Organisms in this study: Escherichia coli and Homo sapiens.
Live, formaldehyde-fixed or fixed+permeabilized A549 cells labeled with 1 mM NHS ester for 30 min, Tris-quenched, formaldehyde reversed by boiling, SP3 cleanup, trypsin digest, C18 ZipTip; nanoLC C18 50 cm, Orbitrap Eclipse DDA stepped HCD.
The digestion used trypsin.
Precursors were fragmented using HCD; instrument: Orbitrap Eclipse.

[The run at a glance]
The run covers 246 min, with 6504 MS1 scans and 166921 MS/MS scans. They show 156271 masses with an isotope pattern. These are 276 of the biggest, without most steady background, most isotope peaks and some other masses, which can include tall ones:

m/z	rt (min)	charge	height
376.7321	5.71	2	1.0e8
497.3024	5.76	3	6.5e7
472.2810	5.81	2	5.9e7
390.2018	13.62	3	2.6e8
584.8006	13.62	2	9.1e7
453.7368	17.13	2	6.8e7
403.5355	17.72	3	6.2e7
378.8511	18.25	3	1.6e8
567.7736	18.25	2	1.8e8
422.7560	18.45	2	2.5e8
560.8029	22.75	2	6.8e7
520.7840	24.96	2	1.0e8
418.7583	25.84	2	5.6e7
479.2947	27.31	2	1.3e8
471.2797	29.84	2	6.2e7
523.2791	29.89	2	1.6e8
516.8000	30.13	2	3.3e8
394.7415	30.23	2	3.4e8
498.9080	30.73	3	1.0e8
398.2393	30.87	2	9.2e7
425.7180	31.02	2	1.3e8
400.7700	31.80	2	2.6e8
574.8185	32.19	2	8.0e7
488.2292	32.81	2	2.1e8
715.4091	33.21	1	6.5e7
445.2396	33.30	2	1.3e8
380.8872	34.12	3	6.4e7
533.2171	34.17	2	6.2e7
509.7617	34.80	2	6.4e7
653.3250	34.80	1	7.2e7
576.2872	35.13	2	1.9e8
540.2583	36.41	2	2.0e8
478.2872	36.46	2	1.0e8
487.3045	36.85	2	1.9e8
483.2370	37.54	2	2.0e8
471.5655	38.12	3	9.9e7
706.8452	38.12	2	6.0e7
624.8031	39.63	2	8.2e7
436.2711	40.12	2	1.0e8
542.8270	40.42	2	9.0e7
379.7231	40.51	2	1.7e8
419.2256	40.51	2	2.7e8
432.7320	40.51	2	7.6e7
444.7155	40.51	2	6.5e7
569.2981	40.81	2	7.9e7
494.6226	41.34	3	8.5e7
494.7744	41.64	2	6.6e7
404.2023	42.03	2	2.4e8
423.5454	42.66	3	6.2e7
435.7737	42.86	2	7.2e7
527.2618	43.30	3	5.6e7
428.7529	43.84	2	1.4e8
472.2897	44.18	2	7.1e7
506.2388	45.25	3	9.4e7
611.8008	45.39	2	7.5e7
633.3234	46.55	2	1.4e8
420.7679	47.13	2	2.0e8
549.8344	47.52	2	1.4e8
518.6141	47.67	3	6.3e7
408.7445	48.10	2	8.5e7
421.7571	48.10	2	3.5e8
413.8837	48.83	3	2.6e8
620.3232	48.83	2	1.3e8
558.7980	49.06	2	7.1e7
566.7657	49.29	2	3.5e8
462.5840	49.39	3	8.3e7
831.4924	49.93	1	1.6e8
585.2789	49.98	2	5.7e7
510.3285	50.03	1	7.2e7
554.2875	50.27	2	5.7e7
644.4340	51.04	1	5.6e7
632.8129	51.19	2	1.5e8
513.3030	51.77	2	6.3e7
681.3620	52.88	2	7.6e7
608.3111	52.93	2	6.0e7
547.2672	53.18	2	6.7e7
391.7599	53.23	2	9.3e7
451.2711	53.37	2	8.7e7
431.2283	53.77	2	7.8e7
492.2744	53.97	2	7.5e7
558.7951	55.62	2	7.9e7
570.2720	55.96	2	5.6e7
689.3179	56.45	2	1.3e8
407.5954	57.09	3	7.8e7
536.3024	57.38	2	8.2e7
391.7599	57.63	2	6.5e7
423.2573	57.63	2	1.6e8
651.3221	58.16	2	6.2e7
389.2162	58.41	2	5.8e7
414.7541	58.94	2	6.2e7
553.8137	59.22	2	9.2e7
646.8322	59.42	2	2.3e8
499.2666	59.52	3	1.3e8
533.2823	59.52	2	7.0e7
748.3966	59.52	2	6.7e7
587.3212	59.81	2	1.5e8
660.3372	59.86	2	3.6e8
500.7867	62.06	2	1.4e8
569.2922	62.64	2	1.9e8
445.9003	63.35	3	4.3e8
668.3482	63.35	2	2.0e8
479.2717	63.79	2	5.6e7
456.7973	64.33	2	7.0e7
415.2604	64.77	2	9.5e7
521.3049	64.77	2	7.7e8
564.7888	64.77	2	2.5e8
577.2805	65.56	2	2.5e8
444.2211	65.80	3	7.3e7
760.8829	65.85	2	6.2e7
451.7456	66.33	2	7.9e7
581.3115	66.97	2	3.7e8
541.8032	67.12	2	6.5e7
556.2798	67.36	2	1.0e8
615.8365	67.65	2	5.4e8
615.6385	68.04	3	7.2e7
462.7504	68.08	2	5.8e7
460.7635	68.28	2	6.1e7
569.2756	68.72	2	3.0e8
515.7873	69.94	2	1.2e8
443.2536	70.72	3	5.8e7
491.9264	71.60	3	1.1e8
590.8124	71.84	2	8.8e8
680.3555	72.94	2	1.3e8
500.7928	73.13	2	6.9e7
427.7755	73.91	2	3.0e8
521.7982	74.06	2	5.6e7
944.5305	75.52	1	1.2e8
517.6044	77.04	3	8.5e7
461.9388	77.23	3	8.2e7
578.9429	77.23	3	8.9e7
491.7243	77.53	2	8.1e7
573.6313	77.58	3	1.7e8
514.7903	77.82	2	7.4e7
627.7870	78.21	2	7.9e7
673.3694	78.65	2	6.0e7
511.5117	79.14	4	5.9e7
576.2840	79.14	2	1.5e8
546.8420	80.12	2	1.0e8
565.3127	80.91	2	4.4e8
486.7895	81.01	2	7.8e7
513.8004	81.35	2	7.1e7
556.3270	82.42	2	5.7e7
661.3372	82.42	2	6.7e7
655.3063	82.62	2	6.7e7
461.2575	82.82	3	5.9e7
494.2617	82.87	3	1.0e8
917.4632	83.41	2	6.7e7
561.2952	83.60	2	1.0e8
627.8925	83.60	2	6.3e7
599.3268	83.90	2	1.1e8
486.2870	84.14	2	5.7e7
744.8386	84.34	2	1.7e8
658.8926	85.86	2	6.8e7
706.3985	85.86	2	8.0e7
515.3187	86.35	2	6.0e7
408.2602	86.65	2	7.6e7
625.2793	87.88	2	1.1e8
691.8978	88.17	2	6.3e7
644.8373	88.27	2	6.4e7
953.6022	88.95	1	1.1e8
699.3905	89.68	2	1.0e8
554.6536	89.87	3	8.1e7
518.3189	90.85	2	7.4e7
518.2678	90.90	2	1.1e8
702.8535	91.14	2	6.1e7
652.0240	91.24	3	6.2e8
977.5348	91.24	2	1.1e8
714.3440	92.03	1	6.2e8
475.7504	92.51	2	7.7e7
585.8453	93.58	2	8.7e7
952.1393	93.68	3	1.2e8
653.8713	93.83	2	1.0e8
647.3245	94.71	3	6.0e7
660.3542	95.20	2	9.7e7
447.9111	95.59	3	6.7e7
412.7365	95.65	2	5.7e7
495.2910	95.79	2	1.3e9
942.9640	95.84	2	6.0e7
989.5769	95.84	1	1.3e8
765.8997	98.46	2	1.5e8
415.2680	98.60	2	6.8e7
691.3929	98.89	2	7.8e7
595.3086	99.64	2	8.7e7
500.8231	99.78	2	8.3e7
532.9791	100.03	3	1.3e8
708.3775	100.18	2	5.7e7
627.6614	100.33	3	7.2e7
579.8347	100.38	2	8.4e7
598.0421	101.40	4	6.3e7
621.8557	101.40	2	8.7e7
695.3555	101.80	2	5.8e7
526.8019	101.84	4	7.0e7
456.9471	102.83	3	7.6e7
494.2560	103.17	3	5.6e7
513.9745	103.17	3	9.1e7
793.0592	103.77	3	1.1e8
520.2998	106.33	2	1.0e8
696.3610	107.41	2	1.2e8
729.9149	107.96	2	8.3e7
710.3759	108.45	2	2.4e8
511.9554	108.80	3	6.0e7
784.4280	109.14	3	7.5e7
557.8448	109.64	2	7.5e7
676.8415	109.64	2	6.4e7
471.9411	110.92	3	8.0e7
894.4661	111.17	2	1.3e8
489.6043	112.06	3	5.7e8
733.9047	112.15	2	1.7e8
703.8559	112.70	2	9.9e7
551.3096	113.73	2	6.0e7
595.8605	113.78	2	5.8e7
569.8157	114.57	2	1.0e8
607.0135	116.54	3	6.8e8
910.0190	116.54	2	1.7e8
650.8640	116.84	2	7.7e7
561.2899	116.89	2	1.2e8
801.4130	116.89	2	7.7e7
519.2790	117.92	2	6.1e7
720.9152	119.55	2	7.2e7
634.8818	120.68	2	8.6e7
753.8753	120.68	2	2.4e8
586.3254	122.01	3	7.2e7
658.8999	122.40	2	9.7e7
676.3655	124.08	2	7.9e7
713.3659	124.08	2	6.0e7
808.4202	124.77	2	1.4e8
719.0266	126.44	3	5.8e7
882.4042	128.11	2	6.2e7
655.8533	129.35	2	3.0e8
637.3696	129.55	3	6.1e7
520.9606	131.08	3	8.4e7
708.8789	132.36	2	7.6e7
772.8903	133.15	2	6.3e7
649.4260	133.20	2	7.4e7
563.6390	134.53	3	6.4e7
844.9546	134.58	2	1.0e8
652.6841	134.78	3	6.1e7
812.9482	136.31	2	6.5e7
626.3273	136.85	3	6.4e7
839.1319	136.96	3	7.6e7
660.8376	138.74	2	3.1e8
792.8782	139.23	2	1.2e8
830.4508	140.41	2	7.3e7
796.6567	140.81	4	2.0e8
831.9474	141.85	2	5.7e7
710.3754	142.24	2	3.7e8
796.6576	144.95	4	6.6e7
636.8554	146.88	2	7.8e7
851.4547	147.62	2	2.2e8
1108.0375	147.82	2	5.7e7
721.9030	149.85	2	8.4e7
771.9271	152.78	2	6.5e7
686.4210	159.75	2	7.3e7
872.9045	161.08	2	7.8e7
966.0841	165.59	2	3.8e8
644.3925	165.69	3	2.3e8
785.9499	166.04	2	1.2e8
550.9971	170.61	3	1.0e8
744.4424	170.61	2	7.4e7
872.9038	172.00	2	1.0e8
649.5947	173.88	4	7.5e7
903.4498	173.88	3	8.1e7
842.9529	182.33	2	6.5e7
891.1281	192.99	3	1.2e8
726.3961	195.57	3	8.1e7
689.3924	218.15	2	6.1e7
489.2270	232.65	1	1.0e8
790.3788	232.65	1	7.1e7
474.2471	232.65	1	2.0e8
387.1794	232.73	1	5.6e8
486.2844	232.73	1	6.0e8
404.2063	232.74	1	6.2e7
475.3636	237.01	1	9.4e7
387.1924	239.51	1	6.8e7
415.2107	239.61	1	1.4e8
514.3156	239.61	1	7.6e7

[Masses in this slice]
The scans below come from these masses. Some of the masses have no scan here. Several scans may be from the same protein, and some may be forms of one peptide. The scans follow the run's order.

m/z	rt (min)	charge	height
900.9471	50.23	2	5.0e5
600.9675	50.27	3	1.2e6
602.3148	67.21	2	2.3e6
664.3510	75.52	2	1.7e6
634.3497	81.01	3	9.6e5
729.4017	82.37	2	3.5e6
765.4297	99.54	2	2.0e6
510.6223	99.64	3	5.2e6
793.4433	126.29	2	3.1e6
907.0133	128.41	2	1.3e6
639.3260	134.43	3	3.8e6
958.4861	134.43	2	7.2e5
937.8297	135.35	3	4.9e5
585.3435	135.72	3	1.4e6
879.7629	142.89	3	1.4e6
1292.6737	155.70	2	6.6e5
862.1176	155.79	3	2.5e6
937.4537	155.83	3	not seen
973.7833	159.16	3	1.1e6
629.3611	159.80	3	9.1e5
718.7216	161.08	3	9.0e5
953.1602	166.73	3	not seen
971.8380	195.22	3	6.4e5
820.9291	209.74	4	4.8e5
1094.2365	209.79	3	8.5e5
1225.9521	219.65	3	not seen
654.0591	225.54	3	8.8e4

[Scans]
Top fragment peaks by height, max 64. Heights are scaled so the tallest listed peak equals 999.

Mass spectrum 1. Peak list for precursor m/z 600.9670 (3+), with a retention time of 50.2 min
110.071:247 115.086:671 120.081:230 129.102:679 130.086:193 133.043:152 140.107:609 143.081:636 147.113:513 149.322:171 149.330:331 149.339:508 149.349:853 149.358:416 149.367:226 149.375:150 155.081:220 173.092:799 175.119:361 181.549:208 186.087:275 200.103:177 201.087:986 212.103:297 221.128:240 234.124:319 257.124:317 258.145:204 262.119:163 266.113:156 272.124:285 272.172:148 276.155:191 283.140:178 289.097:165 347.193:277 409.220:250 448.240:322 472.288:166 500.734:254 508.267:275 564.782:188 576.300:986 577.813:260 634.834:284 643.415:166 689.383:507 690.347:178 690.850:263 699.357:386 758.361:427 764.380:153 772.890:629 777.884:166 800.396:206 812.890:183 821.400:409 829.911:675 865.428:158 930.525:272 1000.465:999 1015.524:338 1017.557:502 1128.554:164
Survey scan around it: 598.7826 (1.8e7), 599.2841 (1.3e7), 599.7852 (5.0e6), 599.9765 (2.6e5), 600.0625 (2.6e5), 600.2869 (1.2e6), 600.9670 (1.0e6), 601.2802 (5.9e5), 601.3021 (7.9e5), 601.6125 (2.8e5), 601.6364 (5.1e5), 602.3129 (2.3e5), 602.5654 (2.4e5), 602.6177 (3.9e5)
Annotation:
- y1, 147.113
- y2, 276.155
- y3, 347.193
- y4, 448.240
- y6, 576.300
- y7, 689.383
- y9, 930.525
- y10, 1017.557
- y11^2, 577.813
- y12^2, 634.834
- y13^2, 699.357
- y14^2, 772.890
- y15^2, 829.911
- y16^2, 865.428
- b2, 143.081
- b3, 257.124
- y1-H2O, 129.102
- y1-NH3, 130.086
- y2-H2O, 258.145
- y13-H2O^2, 690.347
- y14-NH3^2, 764.380
- y15-NH3^2, 821.400
- a2, 115.086
- internal AT-H2O, 155.081
- internal AT, 173.092
- internal AN, 186.087
- internal AE, 201.087
- internal NF-CO, 234.124
- internal NF, 262.119
- immonium H, 110.071
- immonium F, 120.081
- y13-H2O^2 iso1, 690.850
Hits:
1. AANFENHSGK(+56.03)LGATAEK (85%)

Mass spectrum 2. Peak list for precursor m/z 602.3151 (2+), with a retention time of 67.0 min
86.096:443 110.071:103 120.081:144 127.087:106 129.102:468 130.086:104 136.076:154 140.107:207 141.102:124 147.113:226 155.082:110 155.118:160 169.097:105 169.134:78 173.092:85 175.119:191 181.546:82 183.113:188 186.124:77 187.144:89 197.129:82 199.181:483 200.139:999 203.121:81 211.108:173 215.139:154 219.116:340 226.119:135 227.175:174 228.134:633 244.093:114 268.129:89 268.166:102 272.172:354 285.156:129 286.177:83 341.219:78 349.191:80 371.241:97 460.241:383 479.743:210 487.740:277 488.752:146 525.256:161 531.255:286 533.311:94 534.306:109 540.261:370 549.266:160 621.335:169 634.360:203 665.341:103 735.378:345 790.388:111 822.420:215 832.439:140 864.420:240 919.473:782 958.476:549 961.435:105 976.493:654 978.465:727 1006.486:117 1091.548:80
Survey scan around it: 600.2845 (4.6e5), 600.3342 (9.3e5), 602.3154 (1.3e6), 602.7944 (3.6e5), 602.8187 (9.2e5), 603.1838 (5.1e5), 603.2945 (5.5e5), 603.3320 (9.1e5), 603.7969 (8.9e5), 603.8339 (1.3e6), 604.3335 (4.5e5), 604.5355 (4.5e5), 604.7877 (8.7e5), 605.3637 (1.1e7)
Annotation:
- y1, 147.113
- y3, 349.191
- y4, 533.311
- y5, 634.360
- y7, 822.420
- y8, 919.473
- y8^2, 460.241
- y9, 976.493
- y9^2, 488.752
- b2, 228.134
- b3, 285.156
- y1-H2O, 129.102
- y1-NH3, 130.086
- y9-H2O^2, 479.743
- b2-NH3, 211.108
- b3-NH3, 268.129
- a2, 200.139
- internal GP-CO, 127.087
- internal GP, 155.082
- internal LGP, 268.166
- internal TK(+56.03), 286.177
- immonium L/I, 86.096
Hits:
1. NLGPGMTK(+56.03)MAK (90%)

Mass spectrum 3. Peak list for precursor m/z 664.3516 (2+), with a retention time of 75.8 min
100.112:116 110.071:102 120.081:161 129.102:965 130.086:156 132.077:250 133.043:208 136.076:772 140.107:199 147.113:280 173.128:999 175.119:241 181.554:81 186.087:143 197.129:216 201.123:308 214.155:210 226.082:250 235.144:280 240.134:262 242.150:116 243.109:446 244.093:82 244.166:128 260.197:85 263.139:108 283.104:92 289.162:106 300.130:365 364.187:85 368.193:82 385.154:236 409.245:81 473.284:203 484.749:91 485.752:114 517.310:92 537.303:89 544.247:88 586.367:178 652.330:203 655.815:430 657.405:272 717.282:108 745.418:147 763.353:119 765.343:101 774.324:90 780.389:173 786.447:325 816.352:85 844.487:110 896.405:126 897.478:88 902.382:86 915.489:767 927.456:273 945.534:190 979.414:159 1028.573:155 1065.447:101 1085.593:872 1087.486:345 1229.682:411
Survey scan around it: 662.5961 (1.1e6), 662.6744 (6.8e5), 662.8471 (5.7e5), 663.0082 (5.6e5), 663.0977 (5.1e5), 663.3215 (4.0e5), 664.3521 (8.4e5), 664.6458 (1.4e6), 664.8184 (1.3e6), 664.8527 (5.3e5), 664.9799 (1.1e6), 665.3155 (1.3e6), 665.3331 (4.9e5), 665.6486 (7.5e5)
Annotation:
- y1, 175.119
- y2, 289.162
- y3, 473.284
- y4, 586.367
- y5, 657.405
- y6, 786.447
- y7, 915.489
- y8, 1028.573
- y9, 1085.593
- b2, 243.109
- b3, 300.130
- y7-H2O, 897.478
- b2-NH3, 226.082
- b3-NH3, 283.104
Hits:
1. NQGIEEALK(+56.03)NR (90%)

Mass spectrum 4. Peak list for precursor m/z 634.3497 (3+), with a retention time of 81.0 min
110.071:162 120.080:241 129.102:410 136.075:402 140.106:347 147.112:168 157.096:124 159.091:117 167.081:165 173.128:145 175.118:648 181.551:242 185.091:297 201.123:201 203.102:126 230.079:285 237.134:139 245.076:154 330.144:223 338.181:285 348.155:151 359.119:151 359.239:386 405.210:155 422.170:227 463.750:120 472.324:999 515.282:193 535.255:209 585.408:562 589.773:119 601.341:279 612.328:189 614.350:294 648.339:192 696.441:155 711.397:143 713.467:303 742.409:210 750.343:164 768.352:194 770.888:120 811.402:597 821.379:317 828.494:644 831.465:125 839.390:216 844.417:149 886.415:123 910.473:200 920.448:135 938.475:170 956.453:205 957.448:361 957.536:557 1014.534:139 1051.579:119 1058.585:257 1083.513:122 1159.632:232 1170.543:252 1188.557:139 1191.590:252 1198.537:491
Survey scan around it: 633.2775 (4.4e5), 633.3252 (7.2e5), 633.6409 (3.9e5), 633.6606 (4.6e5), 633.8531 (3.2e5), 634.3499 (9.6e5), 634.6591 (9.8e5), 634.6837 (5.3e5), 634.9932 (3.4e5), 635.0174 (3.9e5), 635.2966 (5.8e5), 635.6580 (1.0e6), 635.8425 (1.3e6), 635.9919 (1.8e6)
Annotation:
- y1, 175.118
- y2, 359.239
- y3, 472.324
- y4, 585.408
- y5, 713.467
- y6, 828.494
- y7, 957.536
- y8, 1058.585
- y9, 1159.632
- b2, 157.096
- b5, 515.282
- b6, 614.350
- b7, 742.409
- y5-NH3, 696.441
- b9-H2O^2, 463.750
- a2, 129.102
- internal TV-CO, 173.128
- internal TT-H2O, 185.091
- internal TV, 201.123
- internal TT, 203.102
- internal ED, 245.076
Hits:
1. VGKETVQTTEDQILK(+56.03)R (90%)

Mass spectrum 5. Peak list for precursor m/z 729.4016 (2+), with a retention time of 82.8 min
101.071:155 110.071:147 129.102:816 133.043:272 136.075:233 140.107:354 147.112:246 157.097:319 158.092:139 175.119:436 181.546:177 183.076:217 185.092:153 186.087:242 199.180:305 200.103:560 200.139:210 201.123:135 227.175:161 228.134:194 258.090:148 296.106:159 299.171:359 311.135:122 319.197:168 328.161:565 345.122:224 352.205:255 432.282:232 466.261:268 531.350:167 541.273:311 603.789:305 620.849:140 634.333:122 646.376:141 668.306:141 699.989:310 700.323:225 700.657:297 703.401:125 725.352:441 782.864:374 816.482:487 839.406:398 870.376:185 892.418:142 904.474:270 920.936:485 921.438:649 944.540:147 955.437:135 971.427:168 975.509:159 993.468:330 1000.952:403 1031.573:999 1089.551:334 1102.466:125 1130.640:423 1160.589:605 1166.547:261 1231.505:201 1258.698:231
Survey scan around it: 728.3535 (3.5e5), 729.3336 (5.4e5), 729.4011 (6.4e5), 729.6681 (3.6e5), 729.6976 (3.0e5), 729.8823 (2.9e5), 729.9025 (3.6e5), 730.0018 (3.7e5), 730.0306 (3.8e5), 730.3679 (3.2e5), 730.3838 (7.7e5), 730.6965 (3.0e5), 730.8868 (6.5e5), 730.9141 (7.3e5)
Annotation:
- y1, 147.112
- y3, 319.197
- y4, 432.282
- y5, 531.350
- y6, 646.376
- y8, 816.482
- y9, 944.540
- y10, 1031.573
- y11, 1130.640
- y12, 1258.698
- b2, 200.103
- b3, 328.161
- y1-H2O, 129.102
- y2-H2O, 200.139
- y2-NH3, 201.123
- y12-H2O^2, 620.849
- b2-NH3, 183.076
- b3-NH3, 311.135
- immonium Q, 101.071
Hits:
1. AQQVSQGLDVLTAK (99%)
Another precursor seems to contribute: NAIANASTLAEVER (2+, m/z 729.88): y1 175.119, b2 186.087, b3 299.171, y8 904.474, y9 975.509, y10 1089.551, y11 1160.589

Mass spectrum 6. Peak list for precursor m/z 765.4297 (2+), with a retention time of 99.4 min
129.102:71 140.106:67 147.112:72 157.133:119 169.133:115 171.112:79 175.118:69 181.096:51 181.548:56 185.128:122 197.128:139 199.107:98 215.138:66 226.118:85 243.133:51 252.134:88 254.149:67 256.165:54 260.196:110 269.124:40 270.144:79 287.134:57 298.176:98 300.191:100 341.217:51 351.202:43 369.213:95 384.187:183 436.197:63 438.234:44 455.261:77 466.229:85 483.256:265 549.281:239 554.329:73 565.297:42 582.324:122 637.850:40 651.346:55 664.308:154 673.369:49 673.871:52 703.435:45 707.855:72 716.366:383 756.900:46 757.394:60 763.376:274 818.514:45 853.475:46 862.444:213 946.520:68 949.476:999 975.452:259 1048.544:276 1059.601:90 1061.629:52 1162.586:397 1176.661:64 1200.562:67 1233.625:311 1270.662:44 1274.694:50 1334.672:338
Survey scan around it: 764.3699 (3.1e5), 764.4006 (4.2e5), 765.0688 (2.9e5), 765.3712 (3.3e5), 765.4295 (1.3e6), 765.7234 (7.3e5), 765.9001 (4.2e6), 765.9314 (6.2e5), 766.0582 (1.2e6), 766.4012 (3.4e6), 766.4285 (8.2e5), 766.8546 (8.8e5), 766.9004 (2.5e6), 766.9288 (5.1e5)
Annotation:
- y1, 147.112
- y2, 260.196
- y6, 703.435
- y8, 946.520
- y9, 1059.601
- y11, 1274.694
- y11^2, 637.850
- y12^2, 673.369
- b2, 185.128
- b3, 256.165
- b12, 1270.662
- y1-H2O, 129.102
- a2, 157.133
- y12^2 iso1, 673.871
Hits:
1. ALASQLQDSLKDLK (90%)
Another precursor seems to contribute: VPTANVSVVDLTC(+57.02)R (2+, m/z 765.90): y1 175.118, b2 197.128, b3 298.176, b4 369.213, y3 436.197, b5 483.256, y4 549.281, b6 582.324, y5 664.308, y6 763.376, y7 862.444, y8 949.476, y9 1048.544, y10 1162.586, y11 1233.625, y12 1334.672

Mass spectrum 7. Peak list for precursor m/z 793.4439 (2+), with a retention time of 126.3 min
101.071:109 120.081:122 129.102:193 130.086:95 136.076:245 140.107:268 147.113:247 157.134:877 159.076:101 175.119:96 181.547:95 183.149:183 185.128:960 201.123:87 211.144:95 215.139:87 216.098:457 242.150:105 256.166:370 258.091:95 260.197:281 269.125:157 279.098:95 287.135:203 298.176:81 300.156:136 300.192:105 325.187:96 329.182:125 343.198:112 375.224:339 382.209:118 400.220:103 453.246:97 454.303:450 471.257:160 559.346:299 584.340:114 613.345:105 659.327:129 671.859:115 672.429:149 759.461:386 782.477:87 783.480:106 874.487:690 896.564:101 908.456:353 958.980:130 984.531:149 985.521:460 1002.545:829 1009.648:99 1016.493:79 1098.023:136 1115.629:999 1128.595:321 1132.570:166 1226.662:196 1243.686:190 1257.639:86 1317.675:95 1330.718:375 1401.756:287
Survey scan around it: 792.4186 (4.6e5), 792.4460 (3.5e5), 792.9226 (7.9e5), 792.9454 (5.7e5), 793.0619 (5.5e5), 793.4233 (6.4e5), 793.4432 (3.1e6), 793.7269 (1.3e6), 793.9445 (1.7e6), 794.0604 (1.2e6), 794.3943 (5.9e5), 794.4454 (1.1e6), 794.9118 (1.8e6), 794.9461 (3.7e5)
Relative to scan 6, the neutral mass is about 56.03 Da heavier. Shared peaks include scan 6's b2, b3, y1 and y2. Shifted by that mass: that scan's y6 to 759.461, y8 to 1002.545, y9 to 1115.629, y11 to 1330.718.
Annotation:
- y1, 147.113
- y2, 260.197
- y3, 375.224
- y4, 559.346
- y5, 672.429
- y6, 759.461
- y7, 874.487
- y8, 1002.545
- y9, 1115.629
- y10, 1243.686
- y11, 1330.718
- y12, 1401.756
- b2, 185.128
- b3, 256.166
- b4, 343.198
- b5, 471.257
- b6, 584.340
- y1-H2O, 129.102
- y1-NH3, 130.086
- y8-H2O, 984.531
- y8-NH3, 985.521
- y10-NH3, 1226.662
- y10-H2O^2, 613.345
- b4-H2O, 325.187
- b5-H2O, 453.246
- a2, 157.134
- internal AS, 159.076
- internal SL, 201.123
- internal SQ, 216.098
- internal QL, 242.150
- internal ASQ-H2O, 269.125
- internal ASQ, 287.135
- internal K(+56.03)D, 300.156
- internal SQL, 329.182
- internal LASQ, 400.220
- immonium Q, 101.071
Hits:
1. ALASQLQDSLK(+56.03)DLK (90%)

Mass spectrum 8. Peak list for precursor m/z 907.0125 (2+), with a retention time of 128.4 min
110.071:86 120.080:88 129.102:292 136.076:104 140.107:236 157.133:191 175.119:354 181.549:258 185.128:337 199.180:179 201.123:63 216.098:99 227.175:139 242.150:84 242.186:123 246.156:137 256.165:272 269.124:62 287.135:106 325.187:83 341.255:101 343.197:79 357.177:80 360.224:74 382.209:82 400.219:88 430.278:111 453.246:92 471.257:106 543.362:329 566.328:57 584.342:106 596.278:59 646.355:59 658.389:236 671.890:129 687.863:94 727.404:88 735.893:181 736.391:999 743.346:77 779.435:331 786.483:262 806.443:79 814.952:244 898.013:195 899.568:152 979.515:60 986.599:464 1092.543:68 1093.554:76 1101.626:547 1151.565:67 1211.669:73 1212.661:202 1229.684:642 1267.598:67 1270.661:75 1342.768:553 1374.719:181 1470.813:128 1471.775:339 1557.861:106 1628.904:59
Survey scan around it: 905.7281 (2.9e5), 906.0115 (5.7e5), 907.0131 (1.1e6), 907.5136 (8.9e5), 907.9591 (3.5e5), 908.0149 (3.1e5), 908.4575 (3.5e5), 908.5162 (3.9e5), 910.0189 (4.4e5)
Compared with scan 7, the neutral mass is about 227.14 Da heavier. Recurring here: scan 7's b2, b3, b4, b5 and b6. Shifted by that mass: that scan's y4 to 786.483 (y6 here), y5 to 899.568 (y7 here), y6 to 986.599 (y8 here), y7 to 1101.626 (y9 here), y8 to 1229.684 (y10 here).
Annotation:
- y1, 175.119
- y2, 246.156
- y3, 430.278
- y4, 543.362
- y5, 658.389
- y6, 786.483
- y7, 899.568
- y8, 986.599
- y9, 1101.626
- y10, 1229.684
- y11, 1342.768
- y11^2, 671.890
- y13, 1557.861
- y13^2, 779.435
- y14, 1628.904
- y14^2, 814.952
- b2, 185.128
- b3, 256.165
- b4, 343.197
- b5, 471.257
- b6, 584.342
- b12, 1270.661
- y10-H2O, 1211.669
- y10-NH3, 1212.661
- y12-NH3^2, 727.404
- y14-NH3^2, 806.443
- b4-H2O, 325.187
- b5-H2O, 453.246
- b6-H2O, 566.328
- a2, 157.133
- p-H2O^2, 898.013
- internal SL, 201.123
- internal SQ, 216.098
- internal QL, 242.150
- internal LK, 242.186
- internal ASQ-H2O, 269.124
- internal ASQ, 287.135
- internal LQD, 357.177
- internal LASQ, 400.219
Hits:
1. ALASQLQDSLKDLK(+56.03)AR (90%)

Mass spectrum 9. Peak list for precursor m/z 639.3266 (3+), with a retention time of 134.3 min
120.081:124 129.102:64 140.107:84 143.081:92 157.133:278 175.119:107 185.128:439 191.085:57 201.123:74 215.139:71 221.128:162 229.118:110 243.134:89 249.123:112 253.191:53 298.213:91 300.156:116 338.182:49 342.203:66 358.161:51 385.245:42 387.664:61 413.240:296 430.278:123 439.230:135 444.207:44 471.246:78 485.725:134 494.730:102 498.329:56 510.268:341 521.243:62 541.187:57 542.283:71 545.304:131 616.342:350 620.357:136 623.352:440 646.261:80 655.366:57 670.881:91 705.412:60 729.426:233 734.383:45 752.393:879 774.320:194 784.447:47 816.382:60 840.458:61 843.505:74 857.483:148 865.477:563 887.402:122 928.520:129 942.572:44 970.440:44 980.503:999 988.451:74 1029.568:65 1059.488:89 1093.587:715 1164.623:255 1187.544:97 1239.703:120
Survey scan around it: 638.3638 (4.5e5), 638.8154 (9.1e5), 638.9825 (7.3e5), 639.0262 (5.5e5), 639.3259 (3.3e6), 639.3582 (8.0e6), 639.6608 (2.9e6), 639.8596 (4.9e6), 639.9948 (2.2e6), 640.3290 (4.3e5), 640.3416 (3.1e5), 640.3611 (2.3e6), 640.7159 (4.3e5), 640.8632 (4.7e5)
Annotation:
- y1, 175.119
- y4, 430.278
- y5, 545.304
- y6, 616.342
- y7, 729.426
- y8, 857.483
- y9, 928.520
- y10, 1029.568
- b5, 646.261
- b6, 774.320
- b6^2, 387.664
- b7, 887.402
- b7^2, 444.207
- b8, 988.451
- b8^2, 494.730
- b9, 1059.488
- b10, 1187.544
- y8-NH3, 840.458
- b8-H2O, 970.440
- b8-H2O^2, 485.725
- b9-H2O^2, 521.243
- internal LAD, 300.156
Hits:
1. C(+57.02)DRVDQLTAQLADLAAR (99%)
Another precursor seems to contribute: LALDIEIATYR (2+, m/z 639.36): b2 185.128, b3 298.213, y2 338.182, b4 413.240, y3 439.230, y4 510.268, y5 623.352, b6 655.366, y6 752.393, y7 865.477, y8 980.503, y9 1093.587, y10 1164.623

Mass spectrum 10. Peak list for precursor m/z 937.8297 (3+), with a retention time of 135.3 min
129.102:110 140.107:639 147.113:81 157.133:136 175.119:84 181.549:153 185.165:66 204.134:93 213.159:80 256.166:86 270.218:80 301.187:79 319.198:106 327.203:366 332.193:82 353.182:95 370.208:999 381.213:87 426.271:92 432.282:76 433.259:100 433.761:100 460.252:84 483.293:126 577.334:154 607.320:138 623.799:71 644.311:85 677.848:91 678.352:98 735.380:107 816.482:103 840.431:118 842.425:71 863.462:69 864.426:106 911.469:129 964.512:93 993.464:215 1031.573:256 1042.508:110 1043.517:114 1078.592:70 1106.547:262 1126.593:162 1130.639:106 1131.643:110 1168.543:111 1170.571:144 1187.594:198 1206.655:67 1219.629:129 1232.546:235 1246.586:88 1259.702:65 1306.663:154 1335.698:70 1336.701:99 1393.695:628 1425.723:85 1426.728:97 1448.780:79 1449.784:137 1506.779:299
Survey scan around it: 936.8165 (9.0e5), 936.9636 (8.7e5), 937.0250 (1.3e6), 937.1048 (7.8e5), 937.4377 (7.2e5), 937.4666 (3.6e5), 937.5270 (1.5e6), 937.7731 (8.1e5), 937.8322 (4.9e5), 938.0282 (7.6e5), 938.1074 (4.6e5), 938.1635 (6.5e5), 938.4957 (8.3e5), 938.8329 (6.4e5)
Relative to scan 5, the neutral mass is about 1353.68 Da heavier. The peaks in common include that scan's y1, y3, y4, y8, y10 and y11.
Annotation:
- y1, 147.113
- y3, 319.198
- y4, 432.282
- y8, 816.482
- y10, 1031.573
- y11, 1130.639
- b7, 644.311
- b9, 840.431
- b10, 911.469
- b11, 1042.508
- b12, 1170.571
- b13^2, 677.848
- b14, 1425.723
- y1-H2O, 129.102
- y3-H2O, 301.187
- b13^2 iso1, 678.352
- b11 iso1, 1043.517
- y11 iso1, 1131.643
- b14 iso1, 1426.728
Hits:
1. ARGQGSSPVAMQK(+56.03)AQQVSQGLDVLTAK (90%)

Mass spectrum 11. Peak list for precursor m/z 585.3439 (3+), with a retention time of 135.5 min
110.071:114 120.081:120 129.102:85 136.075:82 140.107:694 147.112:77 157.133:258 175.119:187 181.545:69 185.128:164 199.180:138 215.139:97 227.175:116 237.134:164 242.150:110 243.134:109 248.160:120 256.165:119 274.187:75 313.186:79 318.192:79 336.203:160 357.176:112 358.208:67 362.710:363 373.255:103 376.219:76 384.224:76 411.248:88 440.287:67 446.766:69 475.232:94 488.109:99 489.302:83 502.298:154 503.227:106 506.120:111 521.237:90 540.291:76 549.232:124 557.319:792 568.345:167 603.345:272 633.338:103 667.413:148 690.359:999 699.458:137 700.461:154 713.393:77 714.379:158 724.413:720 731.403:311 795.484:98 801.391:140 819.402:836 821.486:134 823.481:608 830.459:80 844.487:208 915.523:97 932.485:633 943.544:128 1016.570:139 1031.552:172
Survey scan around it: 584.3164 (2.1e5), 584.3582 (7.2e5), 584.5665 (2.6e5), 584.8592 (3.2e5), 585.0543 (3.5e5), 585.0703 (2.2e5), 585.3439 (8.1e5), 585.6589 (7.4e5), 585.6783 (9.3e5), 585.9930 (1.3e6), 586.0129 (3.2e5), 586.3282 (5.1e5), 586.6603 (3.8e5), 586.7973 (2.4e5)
Annotation:
- y1, 147.112
- y2, 248.160
- y3, 376.219
- y4, 489.302
- y5, 603.345
- y6, 731.403
- y7, 844.487
- y8, 915.523
- y9, 1016.570
- b2, 185.128
- b3, 256.165
- b4, 440.287
- b5, 568.345
- b6, 667.413
- y1-H2O, 129.102
- y3-H2O, 358.208
- y6-H2O, 713.393
- y6-NH3, 714.379
- b8-H2O, 821.486
- b8-H2O^2, 411.248
- b9-H2O^2, 446.766
- a2, 157.133
- internal ALQ, 313.186
- internal AK(+56.03)Q, 384.224
Hits:
1. ALAK(+56.03)QVATALQNLQTK (90%)

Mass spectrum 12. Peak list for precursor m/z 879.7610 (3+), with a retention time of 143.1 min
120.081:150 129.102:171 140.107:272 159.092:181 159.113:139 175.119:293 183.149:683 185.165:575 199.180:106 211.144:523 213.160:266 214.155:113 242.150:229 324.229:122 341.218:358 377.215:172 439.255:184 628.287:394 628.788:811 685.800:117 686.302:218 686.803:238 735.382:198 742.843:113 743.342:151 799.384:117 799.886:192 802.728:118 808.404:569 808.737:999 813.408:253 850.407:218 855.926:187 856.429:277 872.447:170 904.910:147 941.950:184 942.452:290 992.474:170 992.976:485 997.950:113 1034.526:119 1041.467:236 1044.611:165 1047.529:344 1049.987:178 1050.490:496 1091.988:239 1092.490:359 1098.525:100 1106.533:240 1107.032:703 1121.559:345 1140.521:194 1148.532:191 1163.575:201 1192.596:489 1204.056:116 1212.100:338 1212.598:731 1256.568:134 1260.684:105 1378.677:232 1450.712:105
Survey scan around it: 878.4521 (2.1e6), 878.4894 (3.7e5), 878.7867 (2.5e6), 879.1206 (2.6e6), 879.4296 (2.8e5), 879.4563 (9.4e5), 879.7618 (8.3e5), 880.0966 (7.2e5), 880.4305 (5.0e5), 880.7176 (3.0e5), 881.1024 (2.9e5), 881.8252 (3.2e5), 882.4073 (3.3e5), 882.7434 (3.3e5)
Annotation:
- y1, 175.119
- y6, 735.382
- y7, 850.407
- y8, 1034.526
- y9, 1121.559
- y10, 1192.596
- y11, 1378.677
- y15^2, 904.910
- y16^2, 997.950
- y17^2, 1041.467
- y18^2, 1091.988
- y19^2, 1148.532
- b2, 213.160
- b3, 341.218
- y20-NH3^2, 1204.056
- b16-H2O^2, 942.452
- b17-H2O^2, 992.976
- a2, 185.165
- immonium W, 159.092
- y18^2 iso1, 1092.490
Hits:
1. VLQLTSWDEDAWASK(+56.03)DTEAMKR isolated at M+1 (90%)

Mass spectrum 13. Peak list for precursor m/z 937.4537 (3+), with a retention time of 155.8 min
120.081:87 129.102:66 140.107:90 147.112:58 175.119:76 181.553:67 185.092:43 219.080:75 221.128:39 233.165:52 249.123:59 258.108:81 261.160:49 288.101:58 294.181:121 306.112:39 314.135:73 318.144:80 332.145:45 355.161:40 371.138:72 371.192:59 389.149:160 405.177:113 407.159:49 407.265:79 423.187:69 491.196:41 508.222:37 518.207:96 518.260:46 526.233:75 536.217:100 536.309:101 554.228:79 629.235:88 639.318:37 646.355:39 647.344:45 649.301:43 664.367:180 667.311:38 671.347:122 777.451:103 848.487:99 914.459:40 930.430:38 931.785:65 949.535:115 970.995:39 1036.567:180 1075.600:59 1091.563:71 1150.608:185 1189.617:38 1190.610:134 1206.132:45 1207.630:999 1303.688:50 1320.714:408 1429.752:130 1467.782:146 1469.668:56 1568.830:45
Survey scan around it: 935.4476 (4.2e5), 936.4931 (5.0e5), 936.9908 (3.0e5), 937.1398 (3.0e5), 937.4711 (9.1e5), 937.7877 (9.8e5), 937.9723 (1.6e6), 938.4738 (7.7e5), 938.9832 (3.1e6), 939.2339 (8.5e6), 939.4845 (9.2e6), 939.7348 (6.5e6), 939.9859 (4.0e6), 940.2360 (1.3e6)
Annotation:
- y1, 175.119
- y9, 930.430
- y13^2, 671.347
- y19^2, 970.995
- y21^2, 1091.563
- b5, 629.235
- b13, 1469.668
- b5-H2O^2, 306.112
- p-NH3^3, 931.785
Hits:
1. C(+39.99)DRVDQLTAQLADLAARGEGESPQAR (35%)

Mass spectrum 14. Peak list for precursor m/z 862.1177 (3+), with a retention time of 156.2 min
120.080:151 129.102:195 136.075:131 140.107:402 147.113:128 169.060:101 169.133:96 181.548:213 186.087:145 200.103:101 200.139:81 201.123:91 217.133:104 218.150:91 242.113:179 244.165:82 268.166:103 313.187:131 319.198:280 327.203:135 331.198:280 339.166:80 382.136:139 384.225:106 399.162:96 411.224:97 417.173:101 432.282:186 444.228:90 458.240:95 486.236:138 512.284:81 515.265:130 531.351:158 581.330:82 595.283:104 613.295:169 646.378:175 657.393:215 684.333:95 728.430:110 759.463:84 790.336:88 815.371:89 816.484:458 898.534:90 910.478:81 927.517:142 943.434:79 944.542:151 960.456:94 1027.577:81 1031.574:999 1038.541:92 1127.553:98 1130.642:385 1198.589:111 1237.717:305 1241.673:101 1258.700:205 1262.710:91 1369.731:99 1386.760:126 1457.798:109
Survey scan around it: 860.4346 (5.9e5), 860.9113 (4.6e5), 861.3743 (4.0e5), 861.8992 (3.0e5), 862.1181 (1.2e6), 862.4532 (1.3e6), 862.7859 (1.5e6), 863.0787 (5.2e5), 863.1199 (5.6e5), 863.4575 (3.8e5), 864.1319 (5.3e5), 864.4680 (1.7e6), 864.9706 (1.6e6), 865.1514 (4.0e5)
Relative to scan 10, the neutral mass is about 227.14 Da lighter. Recurring here: scan 10's y1, y3, y4, y8, y10 and y11. Shifted by that mass: that scan's b7 to 417.173 (b5 here), b9 to 613.295 (b7 here), b10 to 684.333 (b8 here), b11 to 815.371 (b9 here), b12 to 943.434 (b10 here).
Annotation:
- y1, 147.113
- y2, 218.150
- y3, 319.198
- y4, 432.282
- y5, 531.351
- y6, 646.378
- y7, 759.463
- y8, 816.484
- y9, 944.542
- y10, 1031.574
- y11, 1130.642
- y12, 1258.700
- y13, 1386.760
- y14, 1457.798
- b2, 186.087
- b5, 417.173
- b7, 613.295
- b8, 684.333
- b9, 815.371
- b10, 943.434
- b11, 1127.553
- b12, 1198.589
- y1-H2O, 129.102
- y2-H2O, 200.139
- y2-NH3, 201.123
- y9-NH3, 927.517
- y12-NH3, 1241.673
- y13-NH3, 1369.731
- b2-NH3, 169.060
- b5-H2O, 399.162
- b7-H2O, 595.283
- internal AQ, 200.103
- internal PVA, 268.166
- internal QK(+56.03), 313.187
- internal QK(+56.03)A, 384.225
- internal MQK(+56.03), 444.228
- internal QK(+56.03)AQ, 512.284
- internal AMQK(+56.03), 515.265
Hits:
1. GQGSSPVAMQK(+56.03)AQQVSQGLDVLTAK (90%)

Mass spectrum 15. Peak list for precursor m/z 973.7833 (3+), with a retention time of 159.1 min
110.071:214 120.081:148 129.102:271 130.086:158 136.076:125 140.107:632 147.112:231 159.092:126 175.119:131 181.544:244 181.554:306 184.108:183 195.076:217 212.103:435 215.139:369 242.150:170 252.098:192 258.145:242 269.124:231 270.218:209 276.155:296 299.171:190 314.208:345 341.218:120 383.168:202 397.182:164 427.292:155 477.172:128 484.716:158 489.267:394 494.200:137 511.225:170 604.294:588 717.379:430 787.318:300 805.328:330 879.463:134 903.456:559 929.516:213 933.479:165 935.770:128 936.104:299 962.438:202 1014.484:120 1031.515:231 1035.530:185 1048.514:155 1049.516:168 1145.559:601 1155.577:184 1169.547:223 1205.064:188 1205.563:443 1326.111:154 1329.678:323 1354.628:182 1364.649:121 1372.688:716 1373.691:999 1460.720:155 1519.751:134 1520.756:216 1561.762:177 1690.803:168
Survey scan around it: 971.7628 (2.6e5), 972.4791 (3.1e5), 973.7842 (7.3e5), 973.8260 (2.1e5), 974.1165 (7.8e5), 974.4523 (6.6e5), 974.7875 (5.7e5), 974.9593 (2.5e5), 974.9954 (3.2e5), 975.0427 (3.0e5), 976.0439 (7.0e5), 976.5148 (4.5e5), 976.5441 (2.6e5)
Annotation:
- y1, 147.112
- y2, 276.155
- y4, 489.267
- y5, 604.294
- y6, 717.379
- y7, 903.456
- y8, 1031.515
- y9, 1145.559
- y10, 1329.678
- y11, 1460.720
- y12, 1561.762
- y13, 1690.803
- y18^2, 1169.547
- y19^2, 1205.064
- y21^2, 1326.111
- y22^2, 1354.628
- y23^3, 935.770
- b2, 212.103
- b3, 269.124
- b4, 383.168
- b5, 511.225
- y1-H2O, 129.102
- y1-NH3, 130.086
- y2-H2O, 258.145
- y8-NH3, 1014.484
- b2-NH3, 195.076
- b3-NH3, 252.098
- b5-NH3, 494.200
- b14-NH3^2, 787.318
- a2, 184.108
- internal K(+56.03)N, 299.171
- internal PGNQ, 397.182
- immonium H, 110.071
- immonium F, 120.081
- immonium Y, 136.076
- immonium W, 159.092
- y23^3 iso1, 936.104
- y19^2 iso1, 1205.563
Hits:
1. NPGNQAAYEHFETMK(+56.03)NQWIDNVEK (90%)

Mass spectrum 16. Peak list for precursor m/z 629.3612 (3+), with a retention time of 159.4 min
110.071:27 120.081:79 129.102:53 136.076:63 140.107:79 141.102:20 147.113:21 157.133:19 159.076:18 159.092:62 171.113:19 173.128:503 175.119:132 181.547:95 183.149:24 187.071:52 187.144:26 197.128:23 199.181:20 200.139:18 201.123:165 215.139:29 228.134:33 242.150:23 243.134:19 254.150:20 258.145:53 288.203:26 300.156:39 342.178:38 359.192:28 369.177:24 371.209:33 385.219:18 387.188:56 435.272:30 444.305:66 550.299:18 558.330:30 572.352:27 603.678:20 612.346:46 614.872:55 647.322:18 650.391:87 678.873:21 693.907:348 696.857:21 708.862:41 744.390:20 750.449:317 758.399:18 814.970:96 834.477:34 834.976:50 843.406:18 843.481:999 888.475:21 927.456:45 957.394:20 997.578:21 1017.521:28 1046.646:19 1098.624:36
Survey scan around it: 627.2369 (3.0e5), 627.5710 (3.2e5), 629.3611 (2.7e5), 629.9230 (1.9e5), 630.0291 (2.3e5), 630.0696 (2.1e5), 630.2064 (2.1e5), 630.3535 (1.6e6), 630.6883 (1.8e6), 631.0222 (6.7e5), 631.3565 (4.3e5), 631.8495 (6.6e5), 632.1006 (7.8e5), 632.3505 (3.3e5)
Annotation:
- y1, 175.119
- y3, 444.305
- y9^2, 558.330
- y10^2, 614.872
- y11^2, 650.391
- y12^2, 693.907
- y13^2, 750.449
- y14^2, 814.970
- y15^2, 843.481
- b2, 201.123
- b3, 258.145
- b4, 387.188
- y8-NH3, 997.578
- y9-NH3, 1098.624
- y15-H2O^2, 834.477
- b4-H2O, 369.177
- a2, 173.128
- a4, 359.192
- internal SA, 159.076
- internal LG, 171.113
- internal GE, 187.071
- internal LT-CO, 187.144
- internal LT-H2O, 197.128
- internal LT, 215.139
- internal EI, 243.134
- internal LGE, 300.156
- internal DLR, 385.219
- y15-H2O^2 iso1, 834.976
Hits:
1. SLGEISALTSK(+56.03)LADLRR (85%)

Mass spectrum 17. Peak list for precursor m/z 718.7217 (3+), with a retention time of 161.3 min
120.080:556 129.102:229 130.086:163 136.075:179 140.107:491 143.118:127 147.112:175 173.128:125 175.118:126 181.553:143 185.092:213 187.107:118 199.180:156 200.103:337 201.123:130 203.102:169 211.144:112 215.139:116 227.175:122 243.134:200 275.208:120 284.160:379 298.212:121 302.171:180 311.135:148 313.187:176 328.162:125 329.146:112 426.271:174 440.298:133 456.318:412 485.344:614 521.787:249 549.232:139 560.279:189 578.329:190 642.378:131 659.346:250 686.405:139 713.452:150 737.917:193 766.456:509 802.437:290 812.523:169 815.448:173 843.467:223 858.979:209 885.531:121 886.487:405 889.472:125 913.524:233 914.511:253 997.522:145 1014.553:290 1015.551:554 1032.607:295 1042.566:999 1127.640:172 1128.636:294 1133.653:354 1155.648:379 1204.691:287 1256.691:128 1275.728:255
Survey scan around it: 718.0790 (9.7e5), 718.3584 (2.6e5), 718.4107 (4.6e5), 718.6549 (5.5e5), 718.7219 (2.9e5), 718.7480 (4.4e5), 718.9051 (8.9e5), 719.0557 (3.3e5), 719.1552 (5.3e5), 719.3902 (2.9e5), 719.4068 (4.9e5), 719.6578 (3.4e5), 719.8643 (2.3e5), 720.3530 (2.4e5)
Annotation:
- y1, 175.118
- y5, 560.279
- y6, 659.346
- y7, 843.467
- y8, 914.511
- y9, 1015.551
- y10, 1128.636
- b2, 200.103
- b3, 328.162
- b3-NH3, 311.135
Hits:
1. AQQVSQGLDVLTAK(+56.03)VENAAR (40%)

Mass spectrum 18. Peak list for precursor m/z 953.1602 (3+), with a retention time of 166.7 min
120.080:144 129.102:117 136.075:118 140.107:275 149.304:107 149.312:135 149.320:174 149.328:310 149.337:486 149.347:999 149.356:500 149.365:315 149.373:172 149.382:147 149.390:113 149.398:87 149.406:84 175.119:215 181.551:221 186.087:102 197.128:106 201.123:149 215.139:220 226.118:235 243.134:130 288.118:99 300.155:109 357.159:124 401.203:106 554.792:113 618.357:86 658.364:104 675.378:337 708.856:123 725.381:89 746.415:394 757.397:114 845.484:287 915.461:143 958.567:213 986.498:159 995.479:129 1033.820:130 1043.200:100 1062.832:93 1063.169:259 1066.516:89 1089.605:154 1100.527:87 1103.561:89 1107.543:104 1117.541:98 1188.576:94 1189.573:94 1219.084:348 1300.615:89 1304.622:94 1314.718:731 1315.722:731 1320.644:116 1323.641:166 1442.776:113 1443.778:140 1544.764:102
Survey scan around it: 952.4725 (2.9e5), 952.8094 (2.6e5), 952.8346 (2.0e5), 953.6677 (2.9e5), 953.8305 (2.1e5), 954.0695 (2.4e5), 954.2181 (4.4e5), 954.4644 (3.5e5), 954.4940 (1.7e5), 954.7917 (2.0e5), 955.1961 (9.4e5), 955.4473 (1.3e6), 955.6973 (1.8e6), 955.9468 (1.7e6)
Annotation:
- y1, 175.119
- y6, 618.357
- y7, 675.378
- y8, 746.415
- y9, 845.484
- y10, 958.567
- y11, 1089.605
- y13, 1314.718
- y14, 1442.776
- b7, 915.461
- b8, 986.498
- b9, 1117.541
- b10, 1188.576
- a2, 201.123
- internal PQM, 357.159
- b10 iso1, 1189.573
- y13 iso1, 1315.722
- y14 iso1, 1443.778
Hits:
1. DLDKC(+57.02)K(+56.03)VAMANIQPQMLVAGATSIAR (50%)
2. DLDK(+56.03)C(+57.02)KVAMANIQPQMLVAGATSIAR (35%)
Localization is not certain.

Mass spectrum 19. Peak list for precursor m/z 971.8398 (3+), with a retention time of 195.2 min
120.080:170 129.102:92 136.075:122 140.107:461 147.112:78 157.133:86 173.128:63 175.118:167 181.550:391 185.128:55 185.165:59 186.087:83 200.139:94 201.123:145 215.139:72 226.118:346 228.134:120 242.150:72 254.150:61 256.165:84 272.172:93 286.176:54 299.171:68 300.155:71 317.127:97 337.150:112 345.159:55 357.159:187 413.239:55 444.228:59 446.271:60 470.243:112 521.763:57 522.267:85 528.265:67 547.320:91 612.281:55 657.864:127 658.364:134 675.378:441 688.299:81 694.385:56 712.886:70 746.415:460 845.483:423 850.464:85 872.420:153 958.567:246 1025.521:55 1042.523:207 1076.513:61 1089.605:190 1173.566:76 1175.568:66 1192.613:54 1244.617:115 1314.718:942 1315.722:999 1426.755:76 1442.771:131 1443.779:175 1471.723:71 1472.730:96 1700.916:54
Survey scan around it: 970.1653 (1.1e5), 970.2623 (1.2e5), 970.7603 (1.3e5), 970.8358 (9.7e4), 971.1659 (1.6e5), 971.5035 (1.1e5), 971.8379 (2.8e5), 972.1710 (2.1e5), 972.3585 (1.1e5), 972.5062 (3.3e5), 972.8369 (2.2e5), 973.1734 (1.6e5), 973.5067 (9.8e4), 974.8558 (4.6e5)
Annotation:
- y1, 175.118
- y4, 446.271
- y5, 547.320
- y7, 675.378
- y8, 746.415
- y9, 845.483
- y10, 958.567
- y11, 1089.605
- y13, 1314.718
- y13^2, 657.864
- y14, 1442.771
- b4, 528.265
- b5, 688.299
- b6, 872.420
- b8, 1042.523
- b8^2, 521.763
- b9, 1173.566
- b12, 1471.723
- y14-H2O^2, 712.886
- b21-NH3^2, 1175.568
- a2, 201.123
- internal IA-CO, 157.133
- internal IA, 185.128
- internal AN, 186.087
- internal NI-CO, 200.139
- internal QP, 226.118
- internal NI, 228.134
- internal IQ, 242.150
- internal ANI, 299.171
- internal DK(+56.03), 300.155
- internal MAN, 317.127
- internal K(+56.03)C(+57.02), 345.159
- internal PQM, 357.159
- internal LDK(+56.03), 413.239
- internal C(+57.02)K(+56.03)V, 444.228
- internal PQML, 470.243
- y13^2 iso1, 658.364
- y13 iso1, 1315.722
- y14 iso1, 1443.779
- b12 iso1, 1472.730
Hits:
1. DLDK(+56.03)C(+57.02)K(+56.03)VAMANIQPQMLVAGATSIAR (85%)

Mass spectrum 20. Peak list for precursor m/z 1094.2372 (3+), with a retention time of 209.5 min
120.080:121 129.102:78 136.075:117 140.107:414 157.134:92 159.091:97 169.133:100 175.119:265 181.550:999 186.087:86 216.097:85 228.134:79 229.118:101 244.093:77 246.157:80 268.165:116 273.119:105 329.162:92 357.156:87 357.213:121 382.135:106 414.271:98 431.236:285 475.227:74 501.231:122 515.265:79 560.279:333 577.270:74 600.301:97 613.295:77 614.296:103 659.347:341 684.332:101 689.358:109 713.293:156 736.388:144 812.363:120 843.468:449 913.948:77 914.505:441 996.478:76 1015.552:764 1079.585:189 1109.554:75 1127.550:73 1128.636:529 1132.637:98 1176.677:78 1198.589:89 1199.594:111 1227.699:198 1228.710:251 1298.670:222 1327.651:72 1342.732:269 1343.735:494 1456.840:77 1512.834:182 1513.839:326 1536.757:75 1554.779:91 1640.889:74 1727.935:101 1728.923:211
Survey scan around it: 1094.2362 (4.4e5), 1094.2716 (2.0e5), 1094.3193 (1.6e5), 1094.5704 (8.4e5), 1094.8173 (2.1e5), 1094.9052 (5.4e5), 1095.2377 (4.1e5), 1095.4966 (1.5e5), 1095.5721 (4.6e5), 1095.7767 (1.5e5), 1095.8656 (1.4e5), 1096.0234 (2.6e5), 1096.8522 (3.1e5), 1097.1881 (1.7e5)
Compared with scan 14, the neutral mass is about 696.36 Da heavier. Shared peaks include scan 14's b2, b7, b8, b11 and b12. Shifted by that mass: that scan's y1 to 843.468 (y7 here), y2 to 914.505 (y8 here), y3 to 1015.552 (y9 here), y4 to 1128.636 (y10 here), y5 to 1227.699 (y11 here).
Annotation:
- y1, 175.119
- y2, 246.157
- y4, 431.236
- y5, 560.279
- y6, 659.347
- y7, 843.468
- y8, 914.505
- y9, 1015.552
- y10, 1128.636
- y11, 1227.699
- y12, 1342.732
- y14, 1512.834
- y15, 1640.889
- y16, 1727.935
- b2, 186.087
- b7, 613.295
- b8, 684.332
- b11, 1127.550
- b12, 1198.589
- b15-NH3, 1536.757
- internal SQ, 216.097
- internal QV, 228.134
- internal LD, 229.118
- internal EN, 244.093
- internal PVA, 268.165
- internal QGS, 273.119
- internal TAK(+56.03), 357.213
- internal AMQK(+56.03), 515.265
- b12 iso1, 1199.594
- y11 iso1, 1228.710
- y14 iso1, 1513.839
Hits:
1. GQGSSPVAMQK(+56.03)AQQVSQGLDVLTAK(+56.03)VENAAR (90%)

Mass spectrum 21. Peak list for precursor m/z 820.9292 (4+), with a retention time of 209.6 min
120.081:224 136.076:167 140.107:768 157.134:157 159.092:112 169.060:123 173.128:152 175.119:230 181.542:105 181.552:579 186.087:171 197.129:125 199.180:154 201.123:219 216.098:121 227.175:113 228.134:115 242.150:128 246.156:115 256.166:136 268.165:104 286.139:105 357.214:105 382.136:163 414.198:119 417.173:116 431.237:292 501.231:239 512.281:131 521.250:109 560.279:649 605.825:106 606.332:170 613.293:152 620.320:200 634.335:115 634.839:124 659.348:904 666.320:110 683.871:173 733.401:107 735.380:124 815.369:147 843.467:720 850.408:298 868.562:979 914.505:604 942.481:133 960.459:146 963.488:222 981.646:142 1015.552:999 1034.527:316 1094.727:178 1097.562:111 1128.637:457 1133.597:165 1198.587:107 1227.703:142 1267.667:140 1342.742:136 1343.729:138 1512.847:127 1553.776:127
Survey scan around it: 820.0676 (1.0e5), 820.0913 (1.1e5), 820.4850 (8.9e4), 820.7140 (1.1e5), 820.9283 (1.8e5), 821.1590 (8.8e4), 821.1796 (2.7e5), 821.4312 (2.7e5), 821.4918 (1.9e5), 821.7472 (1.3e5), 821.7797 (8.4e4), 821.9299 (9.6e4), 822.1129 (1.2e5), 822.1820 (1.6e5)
Same neutral mass as scan 20, in a different charge state and at about the same time. Recurring here: that scan's y6, y7, y8, y9, y10, y11, y12 and y14.
Annotation:
- y1, 175.119
- y2, 246.156
- y4, 431.237
- y5, 560.279
- y6, 659.348
- y7, 843.467
- y8, 914.505
- y9, 1015.552
- y10, 1128.637
- y11, 1227.703
- y12, 1342.742
- y14, 1512.847
- b2, 186.087
- b5, 417.173
- b7, 613.293
- b9, 815.369
- b12, 1198.587
- b15, 1553.776
- b2-NH3, 169.060
- b8-H2O, 666.320
- internal PV, 197.129
- internal SQ, 216.098
- internal QV, 228.134
- internal K(+56.03)A, 256.166
- internal PVA, 268.165
- internal GLD, 286.139
- internal TAK(+56.03), 357.214
- internal QGLD, 414.198
- internal QK(+56.03)AQ, 512.281
Hits:
1. GQGSSPVAMQK(+56.03)AQQVSQGLDVLTAK(+56.03)VENAAR (85%)

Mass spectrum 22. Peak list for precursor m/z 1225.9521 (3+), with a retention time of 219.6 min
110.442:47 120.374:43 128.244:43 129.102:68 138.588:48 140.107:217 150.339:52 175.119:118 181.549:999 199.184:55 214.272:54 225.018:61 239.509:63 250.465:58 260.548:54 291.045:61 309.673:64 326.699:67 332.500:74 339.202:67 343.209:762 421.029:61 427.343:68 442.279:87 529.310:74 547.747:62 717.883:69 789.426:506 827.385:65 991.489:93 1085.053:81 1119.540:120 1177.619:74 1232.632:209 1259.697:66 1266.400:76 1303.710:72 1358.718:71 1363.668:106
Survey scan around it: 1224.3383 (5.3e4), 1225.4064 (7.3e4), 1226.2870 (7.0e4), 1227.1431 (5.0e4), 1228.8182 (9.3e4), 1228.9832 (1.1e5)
Annotation:
- y1, 175.119
- y3, 343.209
- y4, 442.279
- y5, 529.310
- y7, 789.426
- y9, 991.489
- y10, 1119.540
- y11, 1232.632
- y12, 1363.668
Hits:
1. DMPPAFIKVENAC(+57.02)TKLVQAAQMLQSDPYSVPAR (90%)

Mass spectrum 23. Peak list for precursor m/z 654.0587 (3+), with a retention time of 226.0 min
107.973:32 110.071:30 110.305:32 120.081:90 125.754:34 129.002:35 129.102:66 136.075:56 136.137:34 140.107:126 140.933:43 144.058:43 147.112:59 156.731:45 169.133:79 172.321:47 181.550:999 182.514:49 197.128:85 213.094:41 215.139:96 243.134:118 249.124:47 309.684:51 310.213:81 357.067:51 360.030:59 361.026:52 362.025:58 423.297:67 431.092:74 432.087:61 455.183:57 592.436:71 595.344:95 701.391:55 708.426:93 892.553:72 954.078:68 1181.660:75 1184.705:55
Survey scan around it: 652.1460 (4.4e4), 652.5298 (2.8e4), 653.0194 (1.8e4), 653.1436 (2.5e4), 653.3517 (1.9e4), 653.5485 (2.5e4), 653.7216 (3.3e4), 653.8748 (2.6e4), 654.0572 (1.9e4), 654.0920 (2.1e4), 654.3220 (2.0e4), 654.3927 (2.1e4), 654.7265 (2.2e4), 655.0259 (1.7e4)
Annotation:
- y1, 147.112
- y5, 595.344
- y6, 708.426
- y7, 892.553
- y10, 1181.660
- b2, 243.134
- y1-H2O, 129.102
- a2, 215.139
- internal LPV, 310.213
- internal LLPV, 423.297
- immonium F, 120.081
Hits:
1. ELLPVLISAMK(+56.03)IFVTTK isolated at M+1 (40%)

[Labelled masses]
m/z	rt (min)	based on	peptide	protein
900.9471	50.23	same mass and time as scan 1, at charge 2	AANFENHSGK(+56.03)LGATAEK	VCL
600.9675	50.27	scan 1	AANFENHSGK(+56.03)LGATAEK	VCL
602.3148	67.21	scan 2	NLGPGMTK(+56.03)MAK	VCL
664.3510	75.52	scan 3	NQGIEEALK(+56.03)NR	VCL
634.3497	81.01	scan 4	VGKETVQTTEDQILK(+56.03)R	VCL
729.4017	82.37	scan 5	AQQVSQGLDVLTAK	VCL
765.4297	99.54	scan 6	ALASQLQDSLKDLK	VCL
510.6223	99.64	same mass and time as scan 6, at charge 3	ALASQLQDSLKDLK	VCL
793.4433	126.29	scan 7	ALASQLQDSLK(+56.03)DLK	VCL
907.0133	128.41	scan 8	ALASQLQDSLKDLK(+56.03)AR	VCL
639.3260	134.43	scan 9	C(+57.02)DRVDQLTAQLADLAAR	VCL
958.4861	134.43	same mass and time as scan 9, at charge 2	C(+57.02)DRVDQLTAQLADLAAR	VCL
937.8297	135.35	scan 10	ARGQGSSPVAMQK(+56.03)AQQVSQGLDVLTAK	VCL
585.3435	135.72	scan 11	ALAK(+56.03)QVATALQNLQTK	VCL
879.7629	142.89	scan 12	VLQLTSWDEDAWASK(+56.03)DTEAMKR isolated at M+1	VCL
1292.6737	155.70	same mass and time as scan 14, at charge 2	GQGSSPVAMQK(+56.03)AQQVSQGLDVLTAK	VCL
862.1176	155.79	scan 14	GQGSSPVAMQK(+56.03)AQQVSQGLDVLTAK	VCL
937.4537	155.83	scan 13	C(+39.99)DRVDQLTAQLADLAARGEGESPQAR (only a guess)	VCL, if the peptide is right
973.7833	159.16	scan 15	NPGNQAAYEHFETMK(+56.03)NQWIDNVEK	VCL
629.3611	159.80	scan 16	SLGEISALTSK(+56.03)LADLRR	VCL
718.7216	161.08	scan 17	AQQVSQGLDVLTAK(+56.03)VENAAR (only a guess)	VCL, if the peptide is right
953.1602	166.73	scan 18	DLDKC(+57.02)K(+56.03)VAMANIQPQMLVAGATSIAR (site uncertain)	VCL
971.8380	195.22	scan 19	DLDK(+56.03)C(+57.02)K(+56.03)VAMANIQPQMLVAGATSIAR	VCL
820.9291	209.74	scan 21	GQGSSPVAMQK(+56.03)AQQVSQGLDVLTAK(+56.03)VENAAR	VCL
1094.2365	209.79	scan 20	GQGSSPVAMQK(+56.03)AQQVSQGLDVLTAK(+56.03)VENAAR	VCL
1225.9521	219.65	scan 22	DMPPAFIKVENAC(+57.02)TKLVQAAQMLQSDPYSVPAR	VCL
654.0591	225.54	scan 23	ELLPVLISAMK(+56.03)IFVTTK isolated at M+1 (only a guess)	VCL, if the peptide is right

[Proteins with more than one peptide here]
- Scans 1, 2, 3, 4, 5, 6, 7, 8, 9, 10, 11, 12, 14, 15, 16, 18, 19, 20, 21 and 22: 17 peptides of Vinculin (VCL, P18206). These scans cover residues 57-105, 163-173, 220-230, 247-268, 340-372, 434-450, 461-476, 545-561, 571-586, 630-646, 685-708 and 733-758 of its 1134 residues. Scans 13, 17 and 23 may belong here too.